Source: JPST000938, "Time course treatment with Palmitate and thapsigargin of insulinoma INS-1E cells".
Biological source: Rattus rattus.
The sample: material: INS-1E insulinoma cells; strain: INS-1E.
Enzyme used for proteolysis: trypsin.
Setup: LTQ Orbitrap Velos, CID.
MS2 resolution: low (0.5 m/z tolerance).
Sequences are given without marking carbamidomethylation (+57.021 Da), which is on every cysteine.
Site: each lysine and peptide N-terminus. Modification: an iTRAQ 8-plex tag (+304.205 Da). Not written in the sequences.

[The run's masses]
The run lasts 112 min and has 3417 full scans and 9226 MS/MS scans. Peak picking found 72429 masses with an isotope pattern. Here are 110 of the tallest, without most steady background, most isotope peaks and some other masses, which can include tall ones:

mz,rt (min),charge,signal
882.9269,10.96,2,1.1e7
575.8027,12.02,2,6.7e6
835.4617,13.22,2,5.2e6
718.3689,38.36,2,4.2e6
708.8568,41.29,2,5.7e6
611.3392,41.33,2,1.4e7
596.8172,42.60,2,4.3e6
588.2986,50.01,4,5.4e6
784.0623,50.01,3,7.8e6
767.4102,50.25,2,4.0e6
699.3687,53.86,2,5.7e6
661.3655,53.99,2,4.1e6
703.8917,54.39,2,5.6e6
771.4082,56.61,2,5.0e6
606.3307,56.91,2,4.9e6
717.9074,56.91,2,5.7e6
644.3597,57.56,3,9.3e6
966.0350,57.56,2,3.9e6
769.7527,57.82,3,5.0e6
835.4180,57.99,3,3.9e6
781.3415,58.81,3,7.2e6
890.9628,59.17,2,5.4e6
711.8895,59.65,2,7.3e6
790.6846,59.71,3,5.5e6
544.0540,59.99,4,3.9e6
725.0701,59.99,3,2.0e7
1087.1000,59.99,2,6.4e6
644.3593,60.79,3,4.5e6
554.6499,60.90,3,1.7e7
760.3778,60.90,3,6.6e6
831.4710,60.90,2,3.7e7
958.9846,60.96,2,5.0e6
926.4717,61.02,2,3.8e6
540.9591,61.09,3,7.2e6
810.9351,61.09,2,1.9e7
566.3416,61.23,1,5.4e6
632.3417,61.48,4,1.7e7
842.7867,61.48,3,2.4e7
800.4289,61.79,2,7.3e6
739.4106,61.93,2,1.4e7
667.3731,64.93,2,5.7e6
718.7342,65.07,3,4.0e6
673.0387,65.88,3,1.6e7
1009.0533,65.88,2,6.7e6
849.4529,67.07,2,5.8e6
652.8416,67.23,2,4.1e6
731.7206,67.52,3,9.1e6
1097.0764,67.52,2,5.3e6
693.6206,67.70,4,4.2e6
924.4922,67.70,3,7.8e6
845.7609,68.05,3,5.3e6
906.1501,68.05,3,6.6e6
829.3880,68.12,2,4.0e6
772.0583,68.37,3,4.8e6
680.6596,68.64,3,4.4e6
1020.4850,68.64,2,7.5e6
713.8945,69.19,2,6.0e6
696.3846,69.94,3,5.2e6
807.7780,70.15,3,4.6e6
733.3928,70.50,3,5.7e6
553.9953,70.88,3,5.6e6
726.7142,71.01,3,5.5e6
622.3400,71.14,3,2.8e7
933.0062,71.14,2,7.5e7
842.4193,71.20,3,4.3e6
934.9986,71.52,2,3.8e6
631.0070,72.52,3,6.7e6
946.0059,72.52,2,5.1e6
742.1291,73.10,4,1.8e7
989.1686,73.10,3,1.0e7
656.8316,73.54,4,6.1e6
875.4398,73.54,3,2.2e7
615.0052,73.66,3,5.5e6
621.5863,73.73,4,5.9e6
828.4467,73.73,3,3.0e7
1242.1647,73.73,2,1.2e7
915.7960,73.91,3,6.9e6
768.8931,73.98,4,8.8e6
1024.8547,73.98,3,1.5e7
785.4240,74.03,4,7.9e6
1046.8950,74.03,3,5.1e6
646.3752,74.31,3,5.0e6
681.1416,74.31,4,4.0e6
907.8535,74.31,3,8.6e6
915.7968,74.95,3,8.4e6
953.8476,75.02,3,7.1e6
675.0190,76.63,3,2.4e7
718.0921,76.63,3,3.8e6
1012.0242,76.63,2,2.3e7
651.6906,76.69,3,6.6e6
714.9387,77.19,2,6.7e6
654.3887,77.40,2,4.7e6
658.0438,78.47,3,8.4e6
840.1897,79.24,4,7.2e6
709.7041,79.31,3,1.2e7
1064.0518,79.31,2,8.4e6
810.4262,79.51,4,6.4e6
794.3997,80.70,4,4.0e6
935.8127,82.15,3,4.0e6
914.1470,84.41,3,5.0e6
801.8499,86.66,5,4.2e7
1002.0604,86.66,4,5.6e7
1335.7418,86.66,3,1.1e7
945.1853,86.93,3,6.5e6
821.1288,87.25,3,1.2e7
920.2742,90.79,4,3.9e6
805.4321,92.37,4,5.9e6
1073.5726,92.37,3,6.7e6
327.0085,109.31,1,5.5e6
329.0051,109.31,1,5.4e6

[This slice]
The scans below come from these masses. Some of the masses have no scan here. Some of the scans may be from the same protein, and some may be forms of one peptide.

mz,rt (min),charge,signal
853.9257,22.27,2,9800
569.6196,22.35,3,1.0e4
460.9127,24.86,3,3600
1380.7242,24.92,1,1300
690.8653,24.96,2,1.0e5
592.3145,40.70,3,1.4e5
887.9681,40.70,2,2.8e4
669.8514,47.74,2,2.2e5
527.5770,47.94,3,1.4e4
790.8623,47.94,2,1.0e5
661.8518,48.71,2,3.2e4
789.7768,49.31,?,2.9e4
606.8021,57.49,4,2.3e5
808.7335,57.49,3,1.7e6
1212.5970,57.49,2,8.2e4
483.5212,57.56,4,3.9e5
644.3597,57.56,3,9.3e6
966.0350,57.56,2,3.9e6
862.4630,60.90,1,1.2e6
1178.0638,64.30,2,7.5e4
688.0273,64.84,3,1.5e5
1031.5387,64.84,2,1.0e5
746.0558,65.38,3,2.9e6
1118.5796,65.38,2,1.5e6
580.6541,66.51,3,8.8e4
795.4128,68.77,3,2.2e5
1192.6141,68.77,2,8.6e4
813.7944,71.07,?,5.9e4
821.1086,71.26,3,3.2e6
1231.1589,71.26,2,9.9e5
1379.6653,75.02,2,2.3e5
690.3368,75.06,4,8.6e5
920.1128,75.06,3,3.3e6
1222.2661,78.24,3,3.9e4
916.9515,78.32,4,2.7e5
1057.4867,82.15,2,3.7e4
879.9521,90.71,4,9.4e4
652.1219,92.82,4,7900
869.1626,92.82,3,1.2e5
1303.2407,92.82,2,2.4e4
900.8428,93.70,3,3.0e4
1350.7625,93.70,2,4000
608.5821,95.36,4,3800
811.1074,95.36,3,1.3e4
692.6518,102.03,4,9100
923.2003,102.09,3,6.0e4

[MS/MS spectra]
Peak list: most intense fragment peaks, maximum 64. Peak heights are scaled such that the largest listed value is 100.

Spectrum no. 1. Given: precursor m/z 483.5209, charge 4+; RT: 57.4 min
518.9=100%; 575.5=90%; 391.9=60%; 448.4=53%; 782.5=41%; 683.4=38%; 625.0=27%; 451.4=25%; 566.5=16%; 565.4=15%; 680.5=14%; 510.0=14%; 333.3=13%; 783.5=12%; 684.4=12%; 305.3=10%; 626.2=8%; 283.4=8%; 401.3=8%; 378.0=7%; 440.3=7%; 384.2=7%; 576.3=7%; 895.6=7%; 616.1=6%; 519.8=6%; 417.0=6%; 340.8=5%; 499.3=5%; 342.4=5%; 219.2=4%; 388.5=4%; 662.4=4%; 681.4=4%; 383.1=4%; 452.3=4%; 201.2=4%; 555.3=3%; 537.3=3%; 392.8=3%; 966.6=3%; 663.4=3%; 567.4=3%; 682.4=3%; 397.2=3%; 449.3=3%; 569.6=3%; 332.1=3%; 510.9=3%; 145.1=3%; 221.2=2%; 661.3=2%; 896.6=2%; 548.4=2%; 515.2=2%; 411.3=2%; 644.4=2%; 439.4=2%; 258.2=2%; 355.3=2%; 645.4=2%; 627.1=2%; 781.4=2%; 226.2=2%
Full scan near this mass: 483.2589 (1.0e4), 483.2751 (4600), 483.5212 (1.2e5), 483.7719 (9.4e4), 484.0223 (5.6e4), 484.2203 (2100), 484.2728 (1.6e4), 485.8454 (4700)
Assignments: 451.4 y1+ +K, 565.4 y2+ +N, 680.5 y3+ +D, 518.9 y7++, 575.5 y8++ +L, 625.0 y9++ +V, 555.3 b2+ +YS, 683.4 b3+ +Q, 782.5 b4+ +V, 391.9 b4++, 895.6 b5+ +L, 448.4 b5++, 966.6 b6+ +A, 548.4 y2-NH3+, 662.4 y3-H2O+, 510.0 y7-H2O++, 566.5 y8-H2O++, 537.3 b2-H2O+, 440.3 a1+, 452.3 y1+ iso1, 681.4 y3+ iso1, 684.4 b3+ iso1, 783.5 b4+ iso1, 896.6 b5+ iso1
Top candidate: YSQVLAN(+0.98)GLDNK, probability 0.95
Source protein: Small ribosomal subunit protein uS13 (Rps18, P62271, Rattus norvegicus)

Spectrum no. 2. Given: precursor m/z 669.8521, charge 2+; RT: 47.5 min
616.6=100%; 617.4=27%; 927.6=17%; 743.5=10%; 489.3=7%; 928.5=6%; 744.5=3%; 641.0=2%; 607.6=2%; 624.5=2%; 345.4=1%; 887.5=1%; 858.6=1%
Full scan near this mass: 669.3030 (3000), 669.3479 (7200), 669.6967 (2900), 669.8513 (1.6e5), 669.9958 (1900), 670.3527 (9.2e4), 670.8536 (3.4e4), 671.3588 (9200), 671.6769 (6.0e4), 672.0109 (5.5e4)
Assignments: 616.6 b3+ +LTP
Top candidate: LTPTNGEM(+15.99)R, probability 0.60
Source protein: ATP-binding cassette sub-family F member 1 (Abcf1, Q6MG08, Rattus norvegicus), if the peptide is right

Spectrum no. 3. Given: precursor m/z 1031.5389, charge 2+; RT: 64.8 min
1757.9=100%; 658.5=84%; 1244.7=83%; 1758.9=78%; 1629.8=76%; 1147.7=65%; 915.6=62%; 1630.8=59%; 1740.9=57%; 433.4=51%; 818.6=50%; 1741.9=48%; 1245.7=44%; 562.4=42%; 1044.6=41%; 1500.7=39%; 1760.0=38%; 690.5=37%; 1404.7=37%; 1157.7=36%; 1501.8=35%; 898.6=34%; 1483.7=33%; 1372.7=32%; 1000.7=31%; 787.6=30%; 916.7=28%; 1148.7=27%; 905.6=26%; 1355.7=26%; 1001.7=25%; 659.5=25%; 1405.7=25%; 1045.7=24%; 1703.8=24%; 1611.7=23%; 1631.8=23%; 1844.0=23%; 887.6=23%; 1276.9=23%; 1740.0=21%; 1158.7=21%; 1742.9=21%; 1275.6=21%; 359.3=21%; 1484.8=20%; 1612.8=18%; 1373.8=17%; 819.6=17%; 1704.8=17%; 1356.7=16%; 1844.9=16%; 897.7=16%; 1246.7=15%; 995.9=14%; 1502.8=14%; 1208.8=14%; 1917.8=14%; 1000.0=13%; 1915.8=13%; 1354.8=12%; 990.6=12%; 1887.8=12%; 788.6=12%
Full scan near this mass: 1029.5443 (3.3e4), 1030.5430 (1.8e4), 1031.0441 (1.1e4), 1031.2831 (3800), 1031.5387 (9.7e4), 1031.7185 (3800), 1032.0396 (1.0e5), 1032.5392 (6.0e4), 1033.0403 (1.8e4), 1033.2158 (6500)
Assignments: 359.3 y3+ +ALR, 658.5 y6+ +GLE, 787.6 y7+ +E, 915.6 y8+ +Q, 1044.6 y9+ +E, 1157.7 y10+ +L, 1244.7 y11+ +S, 1372.7 y12+ +Q, 1500.7 y13+ +Q, 1629.8 y14+ +E, 433.4 b1+ +Q, 562.4 b2+ +E, 690.5 b3+ +Q, 818.6 b4+ +Q, 905.6 b5+ +S, 1147.7 b7+ +LE, 1275.6 b8+ +Q, 1404.7 b9+ +E, 1703.8 b12+ +GLE, 1354.8 y12-H2O+, 1355.7 y12-NH3+, 887.6 b5-H2O+, 1757.9 b13-NH3+, 990.6 a6+, 659.5 y6+ iso1, 788.6 y7+ iso1, 819.6 b4+ iso1, 916.7 y8+ iso1, 1045.7 y9+ iso1, 1148.7 b7+ iso1, 1158.7 y10+ iso1, 1245.7 y11+ iso1, 1356.7 y12-NH3+ iso1, 1373.8 y12+ iso1, 1405.7 b9+ iso1, 1501.8 y13+ iso1, 1630.8 y14+ iso1, 1704.8 b12+ iso1, 1758.9 b13-NH3+ iso1
Top candidate: QEQQSLEQEGLEALR, probability 0.99
Source protein: Secernin-2 (Scrn2, Q6AYR8, Rattus norvegicus)

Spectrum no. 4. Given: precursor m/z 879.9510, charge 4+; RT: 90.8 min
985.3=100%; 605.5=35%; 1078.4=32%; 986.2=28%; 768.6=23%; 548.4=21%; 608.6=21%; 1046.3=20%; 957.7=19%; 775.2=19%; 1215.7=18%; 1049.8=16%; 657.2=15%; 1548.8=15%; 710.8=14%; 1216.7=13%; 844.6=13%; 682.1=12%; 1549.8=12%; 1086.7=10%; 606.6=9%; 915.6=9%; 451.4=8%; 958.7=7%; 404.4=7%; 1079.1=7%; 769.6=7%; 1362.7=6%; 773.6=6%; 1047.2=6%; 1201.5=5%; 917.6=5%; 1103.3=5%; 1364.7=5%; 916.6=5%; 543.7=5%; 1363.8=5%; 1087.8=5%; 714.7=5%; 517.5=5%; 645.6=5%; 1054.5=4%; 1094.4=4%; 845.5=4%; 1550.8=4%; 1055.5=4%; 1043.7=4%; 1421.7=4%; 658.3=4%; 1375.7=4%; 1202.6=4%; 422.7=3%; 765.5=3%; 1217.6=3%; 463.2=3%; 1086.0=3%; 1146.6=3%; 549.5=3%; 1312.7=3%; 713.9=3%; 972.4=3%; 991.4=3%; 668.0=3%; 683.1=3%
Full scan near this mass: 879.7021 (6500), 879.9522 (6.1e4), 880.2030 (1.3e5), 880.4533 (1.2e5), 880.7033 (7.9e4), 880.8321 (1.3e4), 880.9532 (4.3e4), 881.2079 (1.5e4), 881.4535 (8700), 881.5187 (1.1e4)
Assignments: -
Top candidate: unknown

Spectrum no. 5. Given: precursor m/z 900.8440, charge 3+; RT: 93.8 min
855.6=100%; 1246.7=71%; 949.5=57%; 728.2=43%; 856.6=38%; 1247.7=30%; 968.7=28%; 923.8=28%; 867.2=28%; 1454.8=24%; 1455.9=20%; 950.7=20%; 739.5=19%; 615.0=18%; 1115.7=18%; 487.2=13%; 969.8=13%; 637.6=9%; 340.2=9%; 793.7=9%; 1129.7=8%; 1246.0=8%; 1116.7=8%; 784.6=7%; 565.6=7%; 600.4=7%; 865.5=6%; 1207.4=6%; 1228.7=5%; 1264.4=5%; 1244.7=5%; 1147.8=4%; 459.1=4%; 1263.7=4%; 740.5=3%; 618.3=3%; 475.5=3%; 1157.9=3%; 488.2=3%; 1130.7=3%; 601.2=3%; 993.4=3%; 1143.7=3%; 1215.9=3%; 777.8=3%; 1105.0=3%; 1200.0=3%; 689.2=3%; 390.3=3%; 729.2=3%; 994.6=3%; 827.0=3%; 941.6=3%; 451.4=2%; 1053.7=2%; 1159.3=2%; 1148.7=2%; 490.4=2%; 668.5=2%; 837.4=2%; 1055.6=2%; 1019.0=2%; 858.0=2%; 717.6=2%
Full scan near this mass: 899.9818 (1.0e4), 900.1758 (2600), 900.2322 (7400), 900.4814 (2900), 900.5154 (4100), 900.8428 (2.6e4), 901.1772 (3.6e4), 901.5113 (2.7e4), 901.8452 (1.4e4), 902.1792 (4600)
Assignments: 855.6 y7+, 968.7 y8+ +L, 1115.7 y9+ +F, 1244.7 y10+ +E, 1454.8 y12+ +PL, 728.2 y12++, 668.5 b3+ +EYA, 739.5 b4+ +A, 949.5 b6+ +PI, 1147.8 b8+ +PT, 1246.7 b9+ +V, 793.7 b12++ +PLE, 867.2 b13++ +F, 923.8 b14++ +L, 1207.4 b19++, 1263.7 b20++ +L, 1129.7 b8-H2O+, 1228.7 b9-H2O+, 784.6 b12-H2O++, 856.6 y7+ iso1, 950.7 b6+ iso1, 969.8 y8+ iso1, 1116.7 y9+ iso1, 1130.7 b8-H2O+ iso1, 1247.7 b9+ iso1, 1455.9 y12+ iso1
Top candidate: EYAAPIPTVPLEFLPEEIVLR, probability 0.90
Source protein: RAD54 like 2 (Rad54l2, A0A8I6G3P6, Rattus norvegicus)

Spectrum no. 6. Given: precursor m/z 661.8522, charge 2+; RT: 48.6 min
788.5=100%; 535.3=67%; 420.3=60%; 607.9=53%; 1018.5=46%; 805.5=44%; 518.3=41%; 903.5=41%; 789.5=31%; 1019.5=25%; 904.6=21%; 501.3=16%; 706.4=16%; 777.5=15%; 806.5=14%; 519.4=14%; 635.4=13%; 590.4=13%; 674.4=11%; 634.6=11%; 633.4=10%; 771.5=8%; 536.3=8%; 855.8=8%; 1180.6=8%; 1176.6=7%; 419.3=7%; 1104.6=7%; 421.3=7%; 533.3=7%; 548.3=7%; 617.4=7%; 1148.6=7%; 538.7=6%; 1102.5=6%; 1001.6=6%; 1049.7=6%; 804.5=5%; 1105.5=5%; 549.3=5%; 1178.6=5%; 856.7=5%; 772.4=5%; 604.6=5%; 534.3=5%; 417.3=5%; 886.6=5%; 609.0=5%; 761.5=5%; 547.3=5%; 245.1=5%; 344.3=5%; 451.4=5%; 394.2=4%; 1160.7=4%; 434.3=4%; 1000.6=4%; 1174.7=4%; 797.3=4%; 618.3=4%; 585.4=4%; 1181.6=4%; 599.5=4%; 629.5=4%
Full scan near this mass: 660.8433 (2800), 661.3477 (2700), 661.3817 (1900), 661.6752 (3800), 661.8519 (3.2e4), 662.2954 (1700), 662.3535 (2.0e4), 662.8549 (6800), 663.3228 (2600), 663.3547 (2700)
Assignments: 421.3 y3+ +FVR, 518.3 y4+ +P, 617.4 y5+ +V, 674.4 y6+ +G, 788.5 y7+ +N, 903.5 y8+ +D, 420.3 b1+ +D, 535.3 b2+ +D, 706.4 b4+ +NG, 805.5 b5+ +V, 1049.7 b7+ +PF, 1148.6 b8+ +V, 501.3 y4-NH3+, 599.5 y5-H2O+, 771.5 y7-NH3+, 886.6 y8-NH3+, 777.5 a5+, 519.4 y4+ iso1, 536.3 b2+ iso1, 772.4 y7-NH3+ iso1, 789.5 y7+ iso1, 806.5 b5+ iso1, 904.6 y8+ iso1
Top candidate: DDNGVPFVR, probability 0.99
Source protein: Fructose-bisphosphate aldolase C (Aldoc, P09117, Rattus norvegicus)

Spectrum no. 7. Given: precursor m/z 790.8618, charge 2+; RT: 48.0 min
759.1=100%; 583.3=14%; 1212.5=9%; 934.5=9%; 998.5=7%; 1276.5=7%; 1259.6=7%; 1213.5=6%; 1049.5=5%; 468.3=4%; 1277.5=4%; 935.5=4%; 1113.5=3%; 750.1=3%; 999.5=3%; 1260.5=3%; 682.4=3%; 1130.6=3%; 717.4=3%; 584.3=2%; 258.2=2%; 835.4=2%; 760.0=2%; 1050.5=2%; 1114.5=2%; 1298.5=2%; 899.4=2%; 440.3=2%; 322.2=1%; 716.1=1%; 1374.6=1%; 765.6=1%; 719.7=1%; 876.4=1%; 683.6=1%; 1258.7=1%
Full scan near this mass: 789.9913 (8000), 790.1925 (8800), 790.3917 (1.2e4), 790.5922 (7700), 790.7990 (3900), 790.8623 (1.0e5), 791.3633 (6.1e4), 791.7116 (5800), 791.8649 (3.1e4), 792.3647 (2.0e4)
Assignments: 322.2 y2+ +M(+15.99)R, 998.5 y7+, 1113.5 y8+ +D, 468.3 b1+ +Y, 583.3 b2+ +D, 682.4 b3+ +V, 1130.6 b6+ +TW(+31.99)E, 1259.6 b7+ +E, 440.3 a1+, 584.3 b2+ iso1, 683.6 b3+ iso1, 999.5 y7+ iso1, 1114.5 y8+ iso1, 1260.5 b7+ iso1
Top candidate: YDVTW(+31.99)EEM(+15.99)R, probability 0.85
Source protein: ER membrane protein complex subunit 2 (Emc2, B0BNG0, Rattus norvegicus)

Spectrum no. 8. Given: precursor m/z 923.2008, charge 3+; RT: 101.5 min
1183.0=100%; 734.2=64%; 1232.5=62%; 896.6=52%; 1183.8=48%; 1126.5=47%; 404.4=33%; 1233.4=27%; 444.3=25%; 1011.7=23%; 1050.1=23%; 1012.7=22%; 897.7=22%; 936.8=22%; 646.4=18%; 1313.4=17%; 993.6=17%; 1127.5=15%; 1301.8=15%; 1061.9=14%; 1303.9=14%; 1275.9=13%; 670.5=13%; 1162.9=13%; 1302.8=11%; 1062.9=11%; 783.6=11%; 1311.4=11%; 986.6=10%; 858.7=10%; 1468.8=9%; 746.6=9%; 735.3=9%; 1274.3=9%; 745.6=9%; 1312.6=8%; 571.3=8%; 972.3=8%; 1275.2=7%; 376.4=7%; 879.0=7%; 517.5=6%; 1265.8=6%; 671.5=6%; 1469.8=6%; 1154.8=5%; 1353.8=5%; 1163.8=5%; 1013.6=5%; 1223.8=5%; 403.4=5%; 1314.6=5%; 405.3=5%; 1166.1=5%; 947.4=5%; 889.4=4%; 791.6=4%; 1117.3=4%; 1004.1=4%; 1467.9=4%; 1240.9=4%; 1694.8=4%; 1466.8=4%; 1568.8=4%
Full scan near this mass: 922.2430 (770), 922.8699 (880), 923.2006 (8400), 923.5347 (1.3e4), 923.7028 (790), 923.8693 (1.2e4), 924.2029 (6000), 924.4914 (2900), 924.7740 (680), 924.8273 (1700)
Assignments: 444.3 y4+, 670.5 y6+ +PE, 783.6 y7+ +L, 896.6 y8+ +I, 1011.7 y9+ +D, 1466.8 y13+, 734.2 y13++, 791.6 y14++ +D, 1061.9 y19++, 1183.0 y21++ +LE, 404.4 b1+ +V, 517.5 b2+ +L, 646.4 b3+ +E, 745.6 b4+ +V, 858.7 b5+ +L, 986.6 b6+ +Q, 1301.8 b9+ +LSD, 879.0 b13++, 936.8 b14++ +D, 1162.9 b18++, 1265.8 y11-NH3+, 1117.3 y20-H2O++, 1467.9 b11-H2O+, 376.4 a1+, 993.6 b15++ or y9-H2O+, 1126.5 y20++ or y10+, 405.3 b1+ iso1, 671.5 y6+ iso1, 897.7 y8+ iso1, 1302.8 b9+ iso1
Top candidate: VLEVLQLSDALRDDILPELGVR, probability 0.99
Source protein: Cysteine--tRNA ligase, cytoplasmic (Cars1, A6HYC6, Rattus norvegicus)

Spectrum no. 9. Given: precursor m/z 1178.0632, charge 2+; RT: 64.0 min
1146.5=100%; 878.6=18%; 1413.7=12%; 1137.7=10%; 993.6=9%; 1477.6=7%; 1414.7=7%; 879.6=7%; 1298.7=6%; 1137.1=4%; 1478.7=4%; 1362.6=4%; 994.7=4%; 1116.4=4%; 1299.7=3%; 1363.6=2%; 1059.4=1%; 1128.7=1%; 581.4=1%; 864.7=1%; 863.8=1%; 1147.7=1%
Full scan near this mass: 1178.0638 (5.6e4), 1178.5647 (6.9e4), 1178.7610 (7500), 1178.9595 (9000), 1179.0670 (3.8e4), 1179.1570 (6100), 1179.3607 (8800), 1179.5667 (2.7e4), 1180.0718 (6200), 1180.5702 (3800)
Assignments: 878.6 y7+, 993.6 y8+ +D, 581.4 b2+ +FE, 1362.6 b8+, 1477.6 b9+ +D, 879.6 y7+ iso1, 994.7 y8+ iso1, 1363.6 b8+ iso1, 1478.7 b9+ iso1
Top candidate: FEAM(+15.99)ERYDDAIQLYDR, probability 0.60
Source protein: ER membrane protein complex subunit 2 (Emc2, B0BNG0, Rattus norvegicus), if the peptide is right

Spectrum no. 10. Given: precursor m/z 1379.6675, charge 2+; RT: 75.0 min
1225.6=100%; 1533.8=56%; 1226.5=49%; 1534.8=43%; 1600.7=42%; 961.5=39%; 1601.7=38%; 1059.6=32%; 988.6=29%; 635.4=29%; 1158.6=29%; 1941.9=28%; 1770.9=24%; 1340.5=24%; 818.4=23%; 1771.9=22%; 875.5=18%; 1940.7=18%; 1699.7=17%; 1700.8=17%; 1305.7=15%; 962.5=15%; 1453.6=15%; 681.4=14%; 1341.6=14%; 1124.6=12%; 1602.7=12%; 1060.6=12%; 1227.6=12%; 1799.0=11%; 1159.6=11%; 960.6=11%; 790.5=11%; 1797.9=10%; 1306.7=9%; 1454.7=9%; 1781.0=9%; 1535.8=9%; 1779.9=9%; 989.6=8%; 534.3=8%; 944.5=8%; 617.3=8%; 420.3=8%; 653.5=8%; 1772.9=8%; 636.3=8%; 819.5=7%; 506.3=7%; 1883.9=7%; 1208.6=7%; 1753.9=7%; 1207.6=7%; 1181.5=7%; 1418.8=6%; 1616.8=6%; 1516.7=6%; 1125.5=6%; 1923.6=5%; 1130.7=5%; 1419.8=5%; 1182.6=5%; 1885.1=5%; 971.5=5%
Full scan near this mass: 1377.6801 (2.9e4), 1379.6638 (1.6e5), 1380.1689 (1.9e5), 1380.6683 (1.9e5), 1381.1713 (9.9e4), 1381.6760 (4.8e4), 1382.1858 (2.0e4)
Assignments: 506.3 y4+, 635.4 y5+ +E, 961.5 y8+ +PND, 1124.6 y9+ +Y, 1225.6 y10+ +T, 1340.5 y11+ +D, 1453.6 y12+ +L, 1600.7 y13+ +F, 1699.7 y14+ +V, 1770.9 y15+ +A, 1883.9 y16+ +L, 420.3 b1+ +D, 534.3 b2+ +N, 681.4 b3+ +F, 818.4 b4+ +H, 875.5 b5+ +G, 988.6 b6+ +L, 1059.6 b7+ +A, 1158.6 b8+ +V, 1305.7 b9+ +F, 1418.8 b10+ +L, 1533.8 b11+ +D, 1797.9 b13+ +TY, 617.3 y5-H2O+, 944.5 y8-NH3+, 1207.6 y10-H2O+, 1208.6 y10-NH3+, 1753.9 y15-NH3+, 971.5 b6-NH3+, 1516.7 b11-NH3+, 1616.8 b12-H2O+, 1779.9 b13-H2O+, 653.5 a3+, 790.5 a4+, 960.6 a6+, 1130.7 a8+, 636.3 y5+ iso1, 819.5 b4+ iso1, 962.5 y8+ iso1, 989.6 b6+ iso1, 1060.6 b7+ iso1, 1125.5 y9+ iso1, 1159.6 b8+ iso1, 1226.5 y10+ iso1, 1306.7 b9+ iso1, 1341.6 y11+ iso1, 1419.8 b10+ iso1, 1454.7 y12+ iso1, 1534.8 b11+ iso1, 1601.7 y13+ iso1, 1700.8 y14+ iso1, 1771.9 y15+ iso1, 1799.0 b13+ iso1
Top candidate: DNFHGLAVFLDTYPNDETTER, probability 0.99
Source protein: Lman2 protein (Lman2, B0BNG3, Rattus norvegicus)

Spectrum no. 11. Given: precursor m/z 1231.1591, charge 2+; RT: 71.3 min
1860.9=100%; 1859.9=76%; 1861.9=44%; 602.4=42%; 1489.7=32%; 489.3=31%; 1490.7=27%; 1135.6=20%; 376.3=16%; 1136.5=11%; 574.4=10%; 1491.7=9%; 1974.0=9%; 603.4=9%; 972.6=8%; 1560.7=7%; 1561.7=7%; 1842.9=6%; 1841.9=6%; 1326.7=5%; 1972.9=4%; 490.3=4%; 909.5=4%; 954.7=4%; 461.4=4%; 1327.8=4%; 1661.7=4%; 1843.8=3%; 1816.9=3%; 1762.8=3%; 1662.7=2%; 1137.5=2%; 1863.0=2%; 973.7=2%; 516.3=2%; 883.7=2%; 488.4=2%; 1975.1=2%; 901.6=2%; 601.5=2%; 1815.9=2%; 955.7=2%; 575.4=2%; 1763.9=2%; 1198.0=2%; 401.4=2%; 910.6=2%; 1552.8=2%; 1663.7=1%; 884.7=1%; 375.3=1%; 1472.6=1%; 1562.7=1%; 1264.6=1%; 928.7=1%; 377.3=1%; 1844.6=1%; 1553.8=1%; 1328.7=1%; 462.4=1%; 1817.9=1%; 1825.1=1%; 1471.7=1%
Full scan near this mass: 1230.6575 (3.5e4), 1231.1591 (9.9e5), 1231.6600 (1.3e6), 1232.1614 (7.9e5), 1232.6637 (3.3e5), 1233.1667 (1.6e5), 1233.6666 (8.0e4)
Assignments: 516.3 y4+, 909.5 y7+ +TYE, 1135.6 y9+ +PE, 1489.7 y12+ +PQE, 1560.7 y13+ +A, 1661.7 y14+ +T, 1762.8 y15+ +T, 1859.9 y16+ +P, 1972.9 y17+ +I, 376.3 b1+ +A, 489.3 b2+ +L, 602.4 b3+ +I, 901.6 b6+ +PTT, 972.6 b7+ +A, 1326.7 b10+ +PQE, 1552.8 b12+ +PE, 1816.9 b14+ +TY, 1841.9 y16-H2O+, 883.7 b6-H2O+, 954.7 b7-H2O+, 461.4 a2+, 574.4 a3+, 377.3 b1+ iso1, 490.3 b2+ iso1, 603.4 b3+ iso1, 884.7 b6-H2O+ iso1, 910.6 y7+ iso1, 955.7 b7-H2O+ iso1, 973.7 b7+ iso1, 1136.5 y9+ iso1, 1327.8 b10+ iso1, 1490.7 y12+ iso1, 1553.8 b12+ iso1, 1561.7 y13+ iso1, 1662.7 y14+ iso1, 1763.9 y15+ iso1, 1817.9 b14+ iso1, 1860.9 y16+ iso1
Top candidate: ALIPTTAPQEPETYEDIIR, probability 0.99
Source protein: Aromatic-L-amino-acid decarboxylase (Ddc, P14173, Rattus norvegicus)

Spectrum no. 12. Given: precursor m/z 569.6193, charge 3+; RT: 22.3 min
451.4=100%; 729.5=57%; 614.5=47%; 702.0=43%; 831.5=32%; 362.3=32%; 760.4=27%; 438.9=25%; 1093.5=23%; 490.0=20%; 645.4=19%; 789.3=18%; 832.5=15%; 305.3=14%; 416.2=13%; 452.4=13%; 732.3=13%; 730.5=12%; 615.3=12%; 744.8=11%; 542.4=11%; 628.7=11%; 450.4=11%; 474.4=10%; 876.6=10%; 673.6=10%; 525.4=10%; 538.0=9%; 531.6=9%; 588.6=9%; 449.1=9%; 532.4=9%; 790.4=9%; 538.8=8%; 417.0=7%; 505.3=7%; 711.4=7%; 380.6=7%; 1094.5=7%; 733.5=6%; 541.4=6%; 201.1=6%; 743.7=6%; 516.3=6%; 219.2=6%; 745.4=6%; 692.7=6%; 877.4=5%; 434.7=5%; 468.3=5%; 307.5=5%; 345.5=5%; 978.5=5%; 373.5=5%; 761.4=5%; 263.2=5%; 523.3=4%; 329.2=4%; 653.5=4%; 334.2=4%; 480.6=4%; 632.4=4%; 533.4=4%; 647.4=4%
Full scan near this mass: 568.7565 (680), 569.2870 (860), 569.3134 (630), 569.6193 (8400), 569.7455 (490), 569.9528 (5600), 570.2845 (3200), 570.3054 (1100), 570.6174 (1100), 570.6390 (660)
Assignments: 451.4 y1+ +K, 614.5 y2+ +Y, 729.5 y3+ +D, 876.6 y4+ +M(+15.99), 438.9 y4++, 474.4 y5++ +A, 673.6 y9++, 362.3 b1+ +G, 516.3 b3+ +PG, 645.4 b4+ +E, 760.4 b5+ +D, 380.6 b5++, 831.5 b6+ +A, 416.2 b6++, 978.5 b7+ +M(+15.99), 490.0 b7++, 1093.5 b8+ +D, 628.7 b9++ +Y, 711.4 y3-H2O+, 334.2 a1+, 452.4 y1+ iso1, 615.3 y2+ iso1, 730.5 y3+ iso1, 761.4 b5+ iso1, 832.5 b6+ iso1, 877.4 y4+ iso1, 1094.5 b8+ iso1
Top candidate: GPGEDAM(+15.99)DYK, probability 0.99
Source protein: RAC-beta serine/threonine-protein kinase (Akt2, P47197, Rattus norvegicus)

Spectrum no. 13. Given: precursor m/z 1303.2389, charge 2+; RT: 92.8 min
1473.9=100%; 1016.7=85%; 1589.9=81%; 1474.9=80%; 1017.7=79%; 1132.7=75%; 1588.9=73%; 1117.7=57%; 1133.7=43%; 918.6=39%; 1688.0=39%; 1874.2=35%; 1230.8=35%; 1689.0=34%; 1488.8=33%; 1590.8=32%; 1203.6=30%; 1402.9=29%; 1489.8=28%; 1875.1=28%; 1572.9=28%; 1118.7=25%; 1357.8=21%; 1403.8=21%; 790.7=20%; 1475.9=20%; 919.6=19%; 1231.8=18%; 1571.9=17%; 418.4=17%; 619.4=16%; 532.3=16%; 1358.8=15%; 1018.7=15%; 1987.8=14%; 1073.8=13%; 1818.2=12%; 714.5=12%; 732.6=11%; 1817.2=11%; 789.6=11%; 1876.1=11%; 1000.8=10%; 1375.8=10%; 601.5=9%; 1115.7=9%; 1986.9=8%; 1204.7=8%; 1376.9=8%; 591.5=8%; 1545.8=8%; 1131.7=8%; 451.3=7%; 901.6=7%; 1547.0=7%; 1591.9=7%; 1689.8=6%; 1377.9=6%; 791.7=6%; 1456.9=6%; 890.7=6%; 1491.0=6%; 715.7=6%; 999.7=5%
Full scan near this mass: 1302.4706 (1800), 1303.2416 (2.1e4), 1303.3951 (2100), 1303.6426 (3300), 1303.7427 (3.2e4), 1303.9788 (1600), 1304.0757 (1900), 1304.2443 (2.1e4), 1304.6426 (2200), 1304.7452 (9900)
Assignments: 451.3 y3+ +YIR, 790.7 y6+ +LLL, 1016.7 y8+ +PE, 1117.7 y9+ +T, 1230.8 y10+ +L, 1402.9 y12+ +TA, 1473.9 y13+ +A, 1588.9 y14+ +D, 1688.0 y15+ +V, 1817.2 y16+ +E, 1874.2 y17+ +G, 1986.9 y18+ +L, 418.4 b1+ +L, 532.3 b2+ +N, 619.4 b3+ +S, 732.6 b4+ +L, 789.6 b5+ +G, 918.6 b6+ +E, 1132.7 b8+ +VD, 1203.6 b9+ +A, 1375.8 b11+ +TA, 1488.8 b12+ +L, 1589.9 b13+ +T, 1456.9 y13-NH3+, 601.5 b3-H2O+, 714.5 b4-H2O+, 1000.8 b7-NH3+, 1115.7 b8-NH3+, 1357.8 b11-H2O+, 1572.9 b13-NH3+, 591.5 a3+, 890.7 a6+, 1571.9 b13-H2O+ or y14-NH3+, 791.7 y6+ iso1, 1118.7 y9+ iso1, 1133.7 b8+ iso1, 1204.7 b9+ iso1, 1231.8 y10+ iso1, 1376.9 b11+ iso1, 1403.8 y12+ iso1, 1474.9 y13+ iso1, 1489.8 b12+ iso1, 1590.8 b13+ iso1, 1689.0 y15+ iso1, 1818.2 y16+ iso1, 1875.1 y17+ iso1
Top candidate: LNSLGEVDATALTPELLLYIR, probability 0.99
Source protein: Sec1 family domain containing 2 (Scfd2, Q5U2R9, Rattus norvegicus)

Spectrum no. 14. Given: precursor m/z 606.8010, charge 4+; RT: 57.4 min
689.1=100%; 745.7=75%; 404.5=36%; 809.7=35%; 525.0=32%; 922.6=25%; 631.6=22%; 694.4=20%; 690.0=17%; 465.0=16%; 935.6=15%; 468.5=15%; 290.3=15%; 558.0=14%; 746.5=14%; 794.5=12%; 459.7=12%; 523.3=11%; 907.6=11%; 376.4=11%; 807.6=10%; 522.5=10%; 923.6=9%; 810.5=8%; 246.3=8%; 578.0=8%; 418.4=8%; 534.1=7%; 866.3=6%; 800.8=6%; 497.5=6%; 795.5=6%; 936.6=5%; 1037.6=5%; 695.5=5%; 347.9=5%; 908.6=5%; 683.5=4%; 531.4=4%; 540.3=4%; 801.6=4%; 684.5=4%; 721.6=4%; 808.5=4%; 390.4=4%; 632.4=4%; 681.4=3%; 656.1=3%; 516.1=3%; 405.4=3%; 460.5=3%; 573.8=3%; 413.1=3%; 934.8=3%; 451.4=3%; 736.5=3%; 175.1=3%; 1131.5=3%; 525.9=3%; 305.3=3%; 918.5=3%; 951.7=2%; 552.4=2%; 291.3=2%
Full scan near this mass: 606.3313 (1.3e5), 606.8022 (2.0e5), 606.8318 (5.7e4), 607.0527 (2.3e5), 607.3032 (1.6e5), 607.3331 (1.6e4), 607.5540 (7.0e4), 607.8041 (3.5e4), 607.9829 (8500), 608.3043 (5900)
Assignments: 175.1 y1+ +R, 246.3 y2+ +A, 465.0 y8++, 522.5 y9++ +D, 558.0 y10++ +A, 631.6 y11++ +F, 689.1 y12++ +D, 459.7 y12+++, 745.7 y13++ +I, 809.7 y14++ +Q, 951.7 y17++ +GNL, 376.4 b1+ +A, 523.3 b2+ +M(+15.99), 694.4 b4+ +GN, 807.6 b5+ +L, 404.5 b5++, 935.6 b6+ +Q, 468.5 b6++, 525.0 b7++ +I, 656.1 b9++ +DF, 918.5 b6-NH3+, 552.4 a3+, 907.6 a6+, 695.5 b4+ iso1, 808.5 b5+ iso1, 936.6 b6+ iso1
Top candidate: AM(+15.99)GNLQIDFADPQRADDAR, probability 0.99
Source protein: Guanine nucleotide-binding protein G(i) subunit alpha-2 (Gnai2, P04897, Rattus norvegicus)

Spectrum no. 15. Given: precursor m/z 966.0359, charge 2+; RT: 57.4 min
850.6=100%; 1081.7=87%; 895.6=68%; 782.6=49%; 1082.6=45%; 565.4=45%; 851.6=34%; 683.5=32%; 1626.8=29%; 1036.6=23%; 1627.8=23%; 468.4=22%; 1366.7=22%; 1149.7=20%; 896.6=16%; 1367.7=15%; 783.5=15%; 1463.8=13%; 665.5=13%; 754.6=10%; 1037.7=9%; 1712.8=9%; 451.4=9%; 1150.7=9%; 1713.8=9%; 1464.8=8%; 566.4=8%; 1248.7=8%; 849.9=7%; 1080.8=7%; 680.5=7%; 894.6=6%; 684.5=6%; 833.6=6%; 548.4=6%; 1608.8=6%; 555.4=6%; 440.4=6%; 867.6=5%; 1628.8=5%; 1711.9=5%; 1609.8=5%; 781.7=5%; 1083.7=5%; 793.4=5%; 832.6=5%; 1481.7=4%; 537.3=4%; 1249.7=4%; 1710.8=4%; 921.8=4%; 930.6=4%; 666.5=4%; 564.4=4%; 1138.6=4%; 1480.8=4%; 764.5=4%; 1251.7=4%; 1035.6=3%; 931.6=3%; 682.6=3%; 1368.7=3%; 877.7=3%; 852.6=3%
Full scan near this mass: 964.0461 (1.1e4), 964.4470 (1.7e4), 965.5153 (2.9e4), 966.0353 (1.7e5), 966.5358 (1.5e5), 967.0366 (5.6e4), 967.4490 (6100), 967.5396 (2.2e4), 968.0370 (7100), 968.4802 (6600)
The same neutral mass as scan 1, at another charge and at about the same time. Shared peaks include that scan's b2+, b3+, b4+, b5+, y1+, y2+ and y3+.
Assignments: 451.4 y1+ +K, 565.4 y2+ +N, 680.5 y3+ +D, 850.6 y5+ +GL, 1036.6 y7+ +AN(+0.98), 1149.7 y8+ +L, 1248.7 y9+ +V, 468.4 b1+ +Y, 555.4 b2+ +S, 683.5 b3+ +Q, 782.6 b4+ +V, 895.6 b5+ +L, 1081.7 b7+ +AN(+0.98), 1138.6 b8+ +G, 1251.7 b9+ +L, 1366.7 b10+ +D, 1480.8 b11+ +N, 548.4 y2-NH3+, 832.6 y5-H2O+, 833.6 y5-NH3+, 537.3 b2-H2O+, 665.5 b3-H2O+, 764.5 b4-H2O+, 877.7 b5-H2O+, 440.4 a1+, 754.6 a4+, 867.6 a5+, 1463.8 y11+ or b11-NH3+, 566.4 y2+ iso1, 684.5 b3+ iso1, 783.5 b4+ iso1, 851.6 y5+ iso1, 896.6 b5+ iso1, 1037.7 y7+ iso1, 1082.6 b7+ iso1, 1150.7 y8+ iso1, 1249.7 y9+ iso1, 1367.7 b10+ iso1
Top candidate: YSQVLAN(+0.98)GLDNK, probability 0.99
Source protein: Small ribosomal subunit protein uS13 (Rps18, P62271, Rattus norvegicus)

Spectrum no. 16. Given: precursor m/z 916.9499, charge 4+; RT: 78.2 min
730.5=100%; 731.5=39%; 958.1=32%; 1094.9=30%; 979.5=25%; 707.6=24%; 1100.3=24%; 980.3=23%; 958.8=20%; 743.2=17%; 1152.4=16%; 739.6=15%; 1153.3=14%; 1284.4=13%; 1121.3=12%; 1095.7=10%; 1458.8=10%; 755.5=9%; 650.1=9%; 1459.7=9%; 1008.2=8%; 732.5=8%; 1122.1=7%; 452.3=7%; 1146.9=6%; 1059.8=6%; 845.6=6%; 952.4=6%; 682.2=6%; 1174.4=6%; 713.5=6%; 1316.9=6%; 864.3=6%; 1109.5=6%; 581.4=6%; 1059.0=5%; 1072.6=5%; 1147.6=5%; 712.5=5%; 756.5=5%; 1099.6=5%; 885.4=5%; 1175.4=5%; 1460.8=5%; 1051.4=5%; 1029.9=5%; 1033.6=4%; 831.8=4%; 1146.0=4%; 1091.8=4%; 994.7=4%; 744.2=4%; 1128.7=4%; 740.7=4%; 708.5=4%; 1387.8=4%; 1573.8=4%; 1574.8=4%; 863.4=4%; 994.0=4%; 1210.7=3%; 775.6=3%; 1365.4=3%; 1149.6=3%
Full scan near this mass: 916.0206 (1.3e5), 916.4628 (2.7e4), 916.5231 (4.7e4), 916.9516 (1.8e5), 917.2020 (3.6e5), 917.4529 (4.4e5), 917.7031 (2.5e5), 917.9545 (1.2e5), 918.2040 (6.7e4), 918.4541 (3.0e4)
Assignments: 730.5 y7+, 845.6 y8+ +D, 743.2 y13++, 1059.0 y18++, 1094.9 y19++ +A, 1152.4 y20++ +D, 452.3 b1+ +F, 581.4 b2+ +E, 739.6 b9++, 1033.6 b14++, 979.5 b21+++, 731.5 y7+ iso1
Top candidate: FEAM(+15.99)ERYDDAIQLYDRILQEDPTNTAAR, probability 0.90
Source protein: ER membrane protein complex subunit 2 (Emc2, B0BNG0, Rattus norvegicus)

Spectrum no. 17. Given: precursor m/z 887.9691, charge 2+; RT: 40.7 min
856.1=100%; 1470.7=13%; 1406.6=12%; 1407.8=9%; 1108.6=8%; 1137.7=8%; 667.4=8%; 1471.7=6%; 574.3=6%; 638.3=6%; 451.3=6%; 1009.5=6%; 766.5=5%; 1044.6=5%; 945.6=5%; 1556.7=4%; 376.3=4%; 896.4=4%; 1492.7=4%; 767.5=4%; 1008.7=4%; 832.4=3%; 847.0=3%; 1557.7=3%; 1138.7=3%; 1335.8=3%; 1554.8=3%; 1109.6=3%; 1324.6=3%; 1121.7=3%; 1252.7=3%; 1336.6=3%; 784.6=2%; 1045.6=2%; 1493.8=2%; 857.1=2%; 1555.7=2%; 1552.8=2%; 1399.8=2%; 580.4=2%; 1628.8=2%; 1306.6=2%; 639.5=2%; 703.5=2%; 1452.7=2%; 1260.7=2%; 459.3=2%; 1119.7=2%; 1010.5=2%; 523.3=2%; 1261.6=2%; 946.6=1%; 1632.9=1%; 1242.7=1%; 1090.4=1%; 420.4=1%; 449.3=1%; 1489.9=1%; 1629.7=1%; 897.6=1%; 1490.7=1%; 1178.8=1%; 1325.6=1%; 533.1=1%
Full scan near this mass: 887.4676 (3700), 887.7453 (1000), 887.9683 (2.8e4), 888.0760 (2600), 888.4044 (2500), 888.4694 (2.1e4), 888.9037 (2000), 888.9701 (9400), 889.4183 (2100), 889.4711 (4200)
Assignments: 451.3 y1+ +K, 580.4 y2+ +E, 667.4 y3+ +S, 766.5 y4+ +V, 1008.7 y6+ +EI, 1137.7 y7+ +E, 1252.7 y8+ +D, 376.3 b1+ +A, 638.3 b3+ +M(+15.99)D, 896.4 b5+ +EE, 1009.5 b6+ +I, 1108.6 b7+ +V, 1324.6 b9+ +SE, 1306.6 b9-H2O+, 639.5 b3+ iso1, 897.6 b5+ iso1, 1010.5 b6+ iso1, 1109.6 b7+ iso1, 1138.7 y7+ iso1, 1325.6 b9+ iso1
Top candidate: AM(+15.99)DEEIVSEK, probability 0.99
Source protein: Sodium/hydrogen exchanger 6 (Slc9a6, D3ZJ86, Rattus norvegicus)

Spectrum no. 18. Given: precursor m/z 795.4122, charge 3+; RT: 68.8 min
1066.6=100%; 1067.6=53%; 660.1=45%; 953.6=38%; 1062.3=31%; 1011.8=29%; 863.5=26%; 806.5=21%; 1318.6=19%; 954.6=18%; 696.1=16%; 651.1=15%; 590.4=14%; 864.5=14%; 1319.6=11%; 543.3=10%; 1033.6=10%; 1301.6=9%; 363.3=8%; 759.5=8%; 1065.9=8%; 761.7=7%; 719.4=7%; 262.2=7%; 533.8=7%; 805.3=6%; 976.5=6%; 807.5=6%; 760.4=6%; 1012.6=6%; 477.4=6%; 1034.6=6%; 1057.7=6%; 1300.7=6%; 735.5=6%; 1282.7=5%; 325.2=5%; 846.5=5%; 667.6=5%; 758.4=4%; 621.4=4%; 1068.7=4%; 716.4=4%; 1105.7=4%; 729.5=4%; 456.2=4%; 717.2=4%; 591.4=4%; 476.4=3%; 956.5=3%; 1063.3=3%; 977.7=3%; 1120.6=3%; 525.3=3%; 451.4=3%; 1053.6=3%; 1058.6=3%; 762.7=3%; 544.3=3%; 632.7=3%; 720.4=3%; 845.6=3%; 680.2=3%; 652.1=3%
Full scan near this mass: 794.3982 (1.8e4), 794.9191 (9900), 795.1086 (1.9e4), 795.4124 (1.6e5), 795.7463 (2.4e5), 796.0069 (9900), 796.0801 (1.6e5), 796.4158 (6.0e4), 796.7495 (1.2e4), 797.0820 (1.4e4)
Assignments: 262.2 y2+ +SR, 363.3 y3+ +T, 476.4 y4+ +L, 590.4 y5+ +N, 719.4 y6+ +E, 863.5 y8+ +SG, 976.5 y9+ +L, 1033.6 y10+ +G, 1120.6 y11+ +S, 1318.6 y13+ +PT, 660.1 y13++, 716.4 y14++ +I, 735.5 b4+, 806.5 b5+ +A, 953.6 b6+ +F, 1066.6 b7+ +I, 1011.8 b17++, 1062.3 b18++ +T, 1105.7 b19++ +S, 758.4 y7-H2O+, 759.5 y7-NH3+, 846.5 y8-NH3+, 1300.7 y13-H2O+, 651.1 y13-H2O++, 696.1 b11-H2O++, 591.4 y5+ iso1, 720.4 y6+ iso1, 807.5 b5+ iso1, 864.5 y8+ iso1, 954.6 b6+ iso1, 977.7 y9+ iso1, 1034.6 y10+ iso1, 1067.6 b7+ iso1, 1319.6 y13+ iso1
Top candidate: ESDVAFIPTSGLSGENLTSR, probability 0.99
Source protein: HBS1-like protein (Hbs1l, Q6AXM7, Rattus norvegicus)

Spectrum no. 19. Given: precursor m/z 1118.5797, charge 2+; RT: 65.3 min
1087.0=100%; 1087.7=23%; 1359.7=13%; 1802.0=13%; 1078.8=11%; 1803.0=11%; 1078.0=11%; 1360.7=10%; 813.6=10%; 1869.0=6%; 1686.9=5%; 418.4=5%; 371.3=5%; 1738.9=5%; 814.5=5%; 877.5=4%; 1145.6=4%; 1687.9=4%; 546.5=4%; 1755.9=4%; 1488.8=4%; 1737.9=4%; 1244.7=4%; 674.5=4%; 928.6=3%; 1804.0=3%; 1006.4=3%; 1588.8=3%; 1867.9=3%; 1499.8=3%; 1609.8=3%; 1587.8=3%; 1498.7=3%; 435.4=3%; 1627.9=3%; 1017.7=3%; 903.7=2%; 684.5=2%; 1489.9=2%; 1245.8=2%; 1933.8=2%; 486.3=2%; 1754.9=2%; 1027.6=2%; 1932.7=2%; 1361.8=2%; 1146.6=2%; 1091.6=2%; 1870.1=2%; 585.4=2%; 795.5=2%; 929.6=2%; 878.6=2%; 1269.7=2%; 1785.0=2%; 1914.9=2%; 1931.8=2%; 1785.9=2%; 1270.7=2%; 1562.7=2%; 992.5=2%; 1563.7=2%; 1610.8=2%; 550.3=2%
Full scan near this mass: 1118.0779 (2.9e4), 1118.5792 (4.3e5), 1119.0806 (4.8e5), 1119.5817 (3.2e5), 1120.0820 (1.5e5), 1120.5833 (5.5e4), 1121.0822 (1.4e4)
Assignments: 435.4 y3+ +IM(+15.99)R, 550.3 y4+ +D, 877.5 y7+ +EVV, 992.5 y8+ +D, 1091.6 y9+ +V, 1562.7 y13+, 418.4 b1+ +L, 674.5 b3+ +QQ, 903.7 b5+ +TQ, 1017.7 b6+ +N, 1145.6 b7+ +Q, 1244.7 b8+ +V, 1359.7 b9+ +D, 1488.8 b10+ +E, 1587.8 b11+ +V, 1686.9 b12+ +V, 1802.0 b13+ +D, 1785.0 b13-NH3+, 878.6 y7+ iso1, 1146.6 b7+ iso1, 1245.8 b8+ iso1, 1360.7 b9+ iso1, 1489.9 b10+ iso1, 1563.7 y13+ iso1, 1588.8 b11+ iso1, 1687.9 b12+ iso1, 1785.9 b13-NH3+ iso1, 1803.0 b13+ iso1
Top candidate: LQQTQNQVDEVVDIM(+15.99)R, probability 0.99
Source protein: Vesicle-associated membrane protein 3 (Vamp3, P63025, Rattus norvegicus)

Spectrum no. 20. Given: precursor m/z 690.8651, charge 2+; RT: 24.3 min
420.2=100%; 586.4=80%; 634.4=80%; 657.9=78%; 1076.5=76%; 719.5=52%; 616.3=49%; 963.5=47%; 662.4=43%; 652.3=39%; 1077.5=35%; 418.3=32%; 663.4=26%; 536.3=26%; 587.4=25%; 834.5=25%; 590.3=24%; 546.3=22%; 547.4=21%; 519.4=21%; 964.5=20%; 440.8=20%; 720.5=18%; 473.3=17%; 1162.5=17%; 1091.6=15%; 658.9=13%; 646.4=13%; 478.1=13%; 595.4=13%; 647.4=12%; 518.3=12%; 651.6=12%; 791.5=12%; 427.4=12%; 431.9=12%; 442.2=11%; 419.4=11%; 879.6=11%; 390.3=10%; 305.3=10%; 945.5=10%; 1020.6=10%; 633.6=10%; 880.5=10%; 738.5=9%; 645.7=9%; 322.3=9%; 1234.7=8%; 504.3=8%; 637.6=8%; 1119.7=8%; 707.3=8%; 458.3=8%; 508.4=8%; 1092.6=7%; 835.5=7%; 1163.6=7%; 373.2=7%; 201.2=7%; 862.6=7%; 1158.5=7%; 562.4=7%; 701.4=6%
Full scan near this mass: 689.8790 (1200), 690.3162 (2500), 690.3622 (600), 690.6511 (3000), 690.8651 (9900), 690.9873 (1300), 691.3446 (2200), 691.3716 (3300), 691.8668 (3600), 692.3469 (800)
Assignments: 590.3 y5+, 719.5 y6+ +E, 834.5 y7+ +D, 963.5 y8+ +E, 418.3 b1+ +I, 547.4 b2+ +E, 662.4 b3+ +D, 791.5 b4+ +E, 1020.6 b6+ +TQ, 1119.7 b7+ +V, 701.4 y6-H2O+, 945.5 y8-H2O+, 390.3 a1+, 519.4 a2+, 634.4 a3+, 1091.6 a7+, 419.4 b1+ iso1, 720.5 y6+ iso1, 835.5 y7+ iso1, 964.5 y8+ iso1
Top candidate: IEDETQVSR, probability 0.99
Source protein: Mediator of RNA polymerase II transcription subunit 22 (Med22, A0JPN6, Rattus norvegicus)

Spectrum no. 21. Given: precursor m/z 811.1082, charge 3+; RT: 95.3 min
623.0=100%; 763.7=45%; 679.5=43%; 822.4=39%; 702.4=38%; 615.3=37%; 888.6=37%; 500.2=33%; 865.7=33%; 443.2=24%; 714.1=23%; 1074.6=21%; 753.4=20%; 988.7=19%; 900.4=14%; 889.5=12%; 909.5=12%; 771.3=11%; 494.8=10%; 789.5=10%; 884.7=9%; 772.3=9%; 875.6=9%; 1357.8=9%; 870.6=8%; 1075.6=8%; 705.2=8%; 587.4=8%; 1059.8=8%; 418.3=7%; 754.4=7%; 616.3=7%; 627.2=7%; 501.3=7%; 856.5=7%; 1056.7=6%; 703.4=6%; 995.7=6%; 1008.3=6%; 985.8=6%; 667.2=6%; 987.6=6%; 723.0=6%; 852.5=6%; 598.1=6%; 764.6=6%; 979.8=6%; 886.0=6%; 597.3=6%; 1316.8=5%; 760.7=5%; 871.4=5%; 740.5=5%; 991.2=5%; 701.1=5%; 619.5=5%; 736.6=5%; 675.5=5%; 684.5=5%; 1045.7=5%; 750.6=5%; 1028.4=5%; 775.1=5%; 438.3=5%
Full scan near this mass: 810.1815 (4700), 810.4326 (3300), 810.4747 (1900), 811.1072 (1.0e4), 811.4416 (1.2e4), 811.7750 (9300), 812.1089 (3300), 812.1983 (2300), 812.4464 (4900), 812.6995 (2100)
Assignments: 443.2 y4+, 500.2 y5+ +G, 615.3 y6+ +N(+0.98), 702.4 y7+ +S, 789.5 y8+ +S, 888.6 y9+ +V, 987.6 y10+ +V, 1074.6 y11+ +S, 418.3 b1+ +L, 675.5 b4+ +SAV, 875.6 b6+ +EA, 988.7 b7+ +I, 1059.8 b8+ +A, 623.0 b10++ +NA, 1357.8 b11+ +I, 679.5 b11++, 822.4 b14++ +SVV, 865.7 b15++ +S, 909.5 b16++ +S, 597.3 y6-H2O+, 771.3 y8-H2O+, 763.7 b13-H2O++, 900.4 b16-H2O++, 714.1 b12-H2O++ or y15-NH3++, 501.3 y5+ iso1, 616.3 y6+ iso1, 703.4 y7+ iso1, 889.5 y9+ iso1, 1075.6 y11+ iso1
Top candidate: LSAVEAIANAISVVSSN(+0.98)GPGNR, probability 0.95
Source protein: E3 ubiquitin-protein ligase UBR5 (Ubr5, Q62671, Rattus norvegicus)

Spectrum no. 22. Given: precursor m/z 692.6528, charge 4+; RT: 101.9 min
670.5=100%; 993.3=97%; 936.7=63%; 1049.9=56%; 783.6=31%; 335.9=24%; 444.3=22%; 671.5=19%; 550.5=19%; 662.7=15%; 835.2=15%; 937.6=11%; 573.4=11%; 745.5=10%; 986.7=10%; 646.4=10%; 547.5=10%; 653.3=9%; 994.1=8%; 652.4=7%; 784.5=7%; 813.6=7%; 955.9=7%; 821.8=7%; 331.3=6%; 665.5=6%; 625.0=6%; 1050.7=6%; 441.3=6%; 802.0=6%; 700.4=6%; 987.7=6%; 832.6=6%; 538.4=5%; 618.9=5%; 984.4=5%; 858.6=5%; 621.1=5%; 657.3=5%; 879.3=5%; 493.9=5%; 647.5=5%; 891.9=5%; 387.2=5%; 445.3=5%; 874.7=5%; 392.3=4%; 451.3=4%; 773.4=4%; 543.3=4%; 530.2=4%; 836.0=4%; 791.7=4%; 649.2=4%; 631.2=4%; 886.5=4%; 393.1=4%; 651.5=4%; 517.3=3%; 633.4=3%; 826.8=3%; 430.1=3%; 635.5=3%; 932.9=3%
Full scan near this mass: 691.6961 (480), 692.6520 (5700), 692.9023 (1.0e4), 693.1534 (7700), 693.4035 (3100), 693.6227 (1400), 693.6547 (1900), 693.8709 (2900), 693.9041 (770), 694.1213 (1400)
Same neutral mass as scan 8, at another charge and at about the same time. Recurring here: scan 8's b4+, b5+, b6+, b14++, y4+, y6+, y7+ and y14++.
Assignments: 331.3 y3+ +GVR, 444.3 y4+ +L, 573.4 y5+ +E, 670.5 y6+ +P, 335.9 y6++, 783.6 y7+ +L, 791.7 y14++, 835.2 y15++ +S, 646.4 b3+ +VLE, 745.5 b4+ +V, 858.6 b5+ +L, 986.7 b6+ +Q, 550.5 b7++ +L, 936.7 b14++, 993.3 b15++ +I, 1049.9 b16++ +L, 652.4 y6-H2O+, 445.3 y4+ iso1, 647.5 b3+ iso1, 671.5 y6+ iso1, 784.5 y7+ iso1, 987.7 b6+ iso1
Top candidate: VLEVLQLSDALRDDILPELGVR, probability 0.99
Source protein: Cysteine--tRNA ligase, cytoplasmic (Cars1, A6HYC6, Rattus norvegicus)

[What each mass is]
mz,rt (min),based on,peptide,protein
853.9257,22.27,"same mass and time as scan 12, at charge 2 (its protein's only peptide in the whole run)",GPGEDAM(+15.99)DYK,Akt2 (rests on one peptide)
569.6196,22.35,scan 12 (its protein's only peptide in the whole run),GPGEDAM(+15.99)DYK,Akt2 (rests on one peptide)
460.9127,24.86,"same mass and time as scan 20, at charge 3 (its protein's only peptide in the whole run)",IEDETQVSR,Med22 (rests on one peptide)
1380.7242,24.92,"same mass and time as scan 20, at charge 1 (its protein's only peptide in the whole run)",IEDETQVSR,Med22 (rests on one peptide)
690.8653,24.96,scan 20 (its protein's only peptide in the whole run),IEDETQVSR,Med22 (rests on one peptide)
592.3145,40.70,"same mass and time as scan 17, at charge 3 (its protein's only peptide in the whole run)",AM(+15.99)DEEIVSEK,Slc9a6 (rests on one peptide)
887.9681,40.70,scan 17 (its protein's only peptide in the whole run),AM(+15.99)DEEIVSEK,Slc9a6 (rests on one peptide)
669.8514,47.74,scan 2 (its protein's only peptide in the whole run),LTPTNGEM(+15.99)R (uncertain),"Abcf1, if the peptide is right (rests on one peptide)"
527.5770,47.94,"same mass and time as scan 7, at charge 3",YDVTW(+31.99)EEM(+15.99)R,Emc2
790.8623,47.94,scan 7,YDVTW(+31.99)EEM(+15.99)R,Emc2
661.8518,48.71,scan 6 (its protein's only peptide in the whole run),DDNGVPFVR,Aldoc (rests on one peptide)
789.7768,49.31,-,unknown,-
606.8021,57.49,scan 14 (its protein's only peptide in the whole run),AM(+15.99)GNLQIDFADPQRADDAR,Gnai2 (rests on one peptide)
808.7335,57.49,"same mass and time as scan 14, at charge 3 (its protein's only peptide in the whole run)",AM(+15.99)GNLQIDFADPQRADDAR,Gnai2 (rests on one peptide)
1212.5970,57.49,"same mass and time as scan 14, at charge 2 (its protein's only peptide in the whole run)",AM(+15.99)GNLQIDFADPQRADDAR,Gnai2 (rests on one peptide)
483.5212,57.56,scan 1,YSQVLAN(+0.98)GLDNK,Rps18
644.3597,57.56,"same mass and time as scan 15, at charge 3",YSQVLAN(+0.98)GLDNK,Rps18
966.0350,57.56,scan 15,YSQVLAN(+0.98)GLDNK,Rps18
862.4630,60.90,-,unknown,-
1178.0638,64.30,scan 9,FEAM(+15.99)ERYDDAIQLYDR (uncertain),"Emc2, if the peptide is right"
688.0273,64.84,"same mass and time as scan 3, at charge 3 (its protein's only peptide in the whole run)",QEQQSLEQEGLEALR,Scrn2 (rests on one peptide)
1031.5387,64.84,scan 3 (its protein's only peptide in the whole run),QEQQSLEQEGLEALR,Scrn2 (rests on one peptide)
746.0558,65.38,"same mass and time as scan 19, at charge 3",LQQTQNQVDEVVDIM(+15.99)R,Vamp3
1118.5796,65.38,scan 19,LQQTQNQVDEVVDIM(+15.99)R,Vamp3
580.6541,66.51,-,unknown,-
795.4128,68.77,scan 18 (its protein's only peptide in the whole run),ESDVAFIPTSGLSGENLTSR,Hbs1l (rests on one peptide)
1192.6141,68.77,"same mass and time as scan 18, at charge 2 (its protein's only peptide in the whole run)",ESDVAFIPTSGLSGENLTSR,Hbs1l (rests on one peptide)
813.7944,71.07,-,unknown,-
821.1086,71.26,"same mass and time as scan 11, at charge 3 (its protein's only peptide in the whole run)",ALIPTTAPQEPETYEDIIR,Ddc (rests on one peptide)
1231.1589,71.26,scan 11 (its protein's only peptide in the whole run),ALIPTTAPQEPETYEDIIR,Ddc (rests on one peptide)
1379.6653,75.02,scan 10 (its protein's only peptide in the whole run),DNFHGLAVFLDTYPNDETTER,Lman2 (rests on one peptide)
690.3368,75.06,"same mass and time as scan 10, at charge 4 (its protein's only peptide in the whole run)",DNFHGLAVFLDTYPNDETTER,Lman2 (rests on one peptide)
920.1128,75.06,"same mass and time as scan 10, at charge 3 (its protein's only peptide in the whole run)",DNFHGLAVFLDTYPNDETTER,Lman2 (rests on one peptide)
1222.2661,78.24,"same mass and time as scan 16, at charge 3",FEAM(+15.99)ERYDDAIQLYDRILQEDPTNTAAR,Emc2
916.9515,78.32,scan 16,FEAM(+15.99)ERYDDAIQLYDRILQEDPTNTAAR,Emc2
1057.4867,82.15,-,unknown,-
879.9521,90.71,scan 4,unknown,-
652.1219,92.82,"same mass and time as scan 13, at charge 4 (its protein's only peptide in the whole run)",LNSLGEVDATALTPELLLYIR,Scfd2 (rests on one peptide)
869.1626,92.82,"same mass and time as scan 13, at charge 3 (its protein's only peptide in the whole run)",LNSLGEVDATALTPELLLYIR,Scfd2 (rests on one peptide)
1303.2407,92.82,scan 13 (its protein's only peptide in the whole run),LNSLGEVDATALTPELLLYIR,Scfd2 (rests on one peptide)
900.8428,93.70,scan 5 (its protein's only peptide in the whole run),EYAAPIPTVPLEFLPEEIVLR,Rad54l2 (rests on one peptide)
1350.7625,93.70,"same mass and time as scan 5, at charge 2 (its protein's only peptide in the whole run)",EYAAPIPTVPLEFLPEEIVLR,Rad54l2 (rests on one peptide)
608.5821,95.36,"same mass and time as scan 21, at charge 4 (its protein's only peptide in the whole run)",LSAVEAIANAISVVSSN(+0.98)GPGNR,Ubr5 (rests on one peptide)
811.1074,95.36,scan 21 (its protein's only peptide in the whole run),LSAVEAIANAISVVSSN(+0.98)GPGNR,Ubr5 (rests on one peptide)
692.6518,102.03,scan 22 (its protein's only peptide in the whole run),VLEVLQLSDALRDDILPELGVR,Cars1 (rests on one peptide)
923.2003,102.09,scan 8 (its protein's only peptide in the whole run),VLEVLQLSDALRDDILPELGVR,Cars1 (rests on one peptide)

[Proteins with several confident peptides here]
- Scans 7 and 16: 2 peptides of ER membrane protein complex subunit 2 (Emc2, B0BNG0, Rattus norvegicus). These scans cover residues 8-16 and 97-124 of its 297 residues. Scan 9 may belong here too.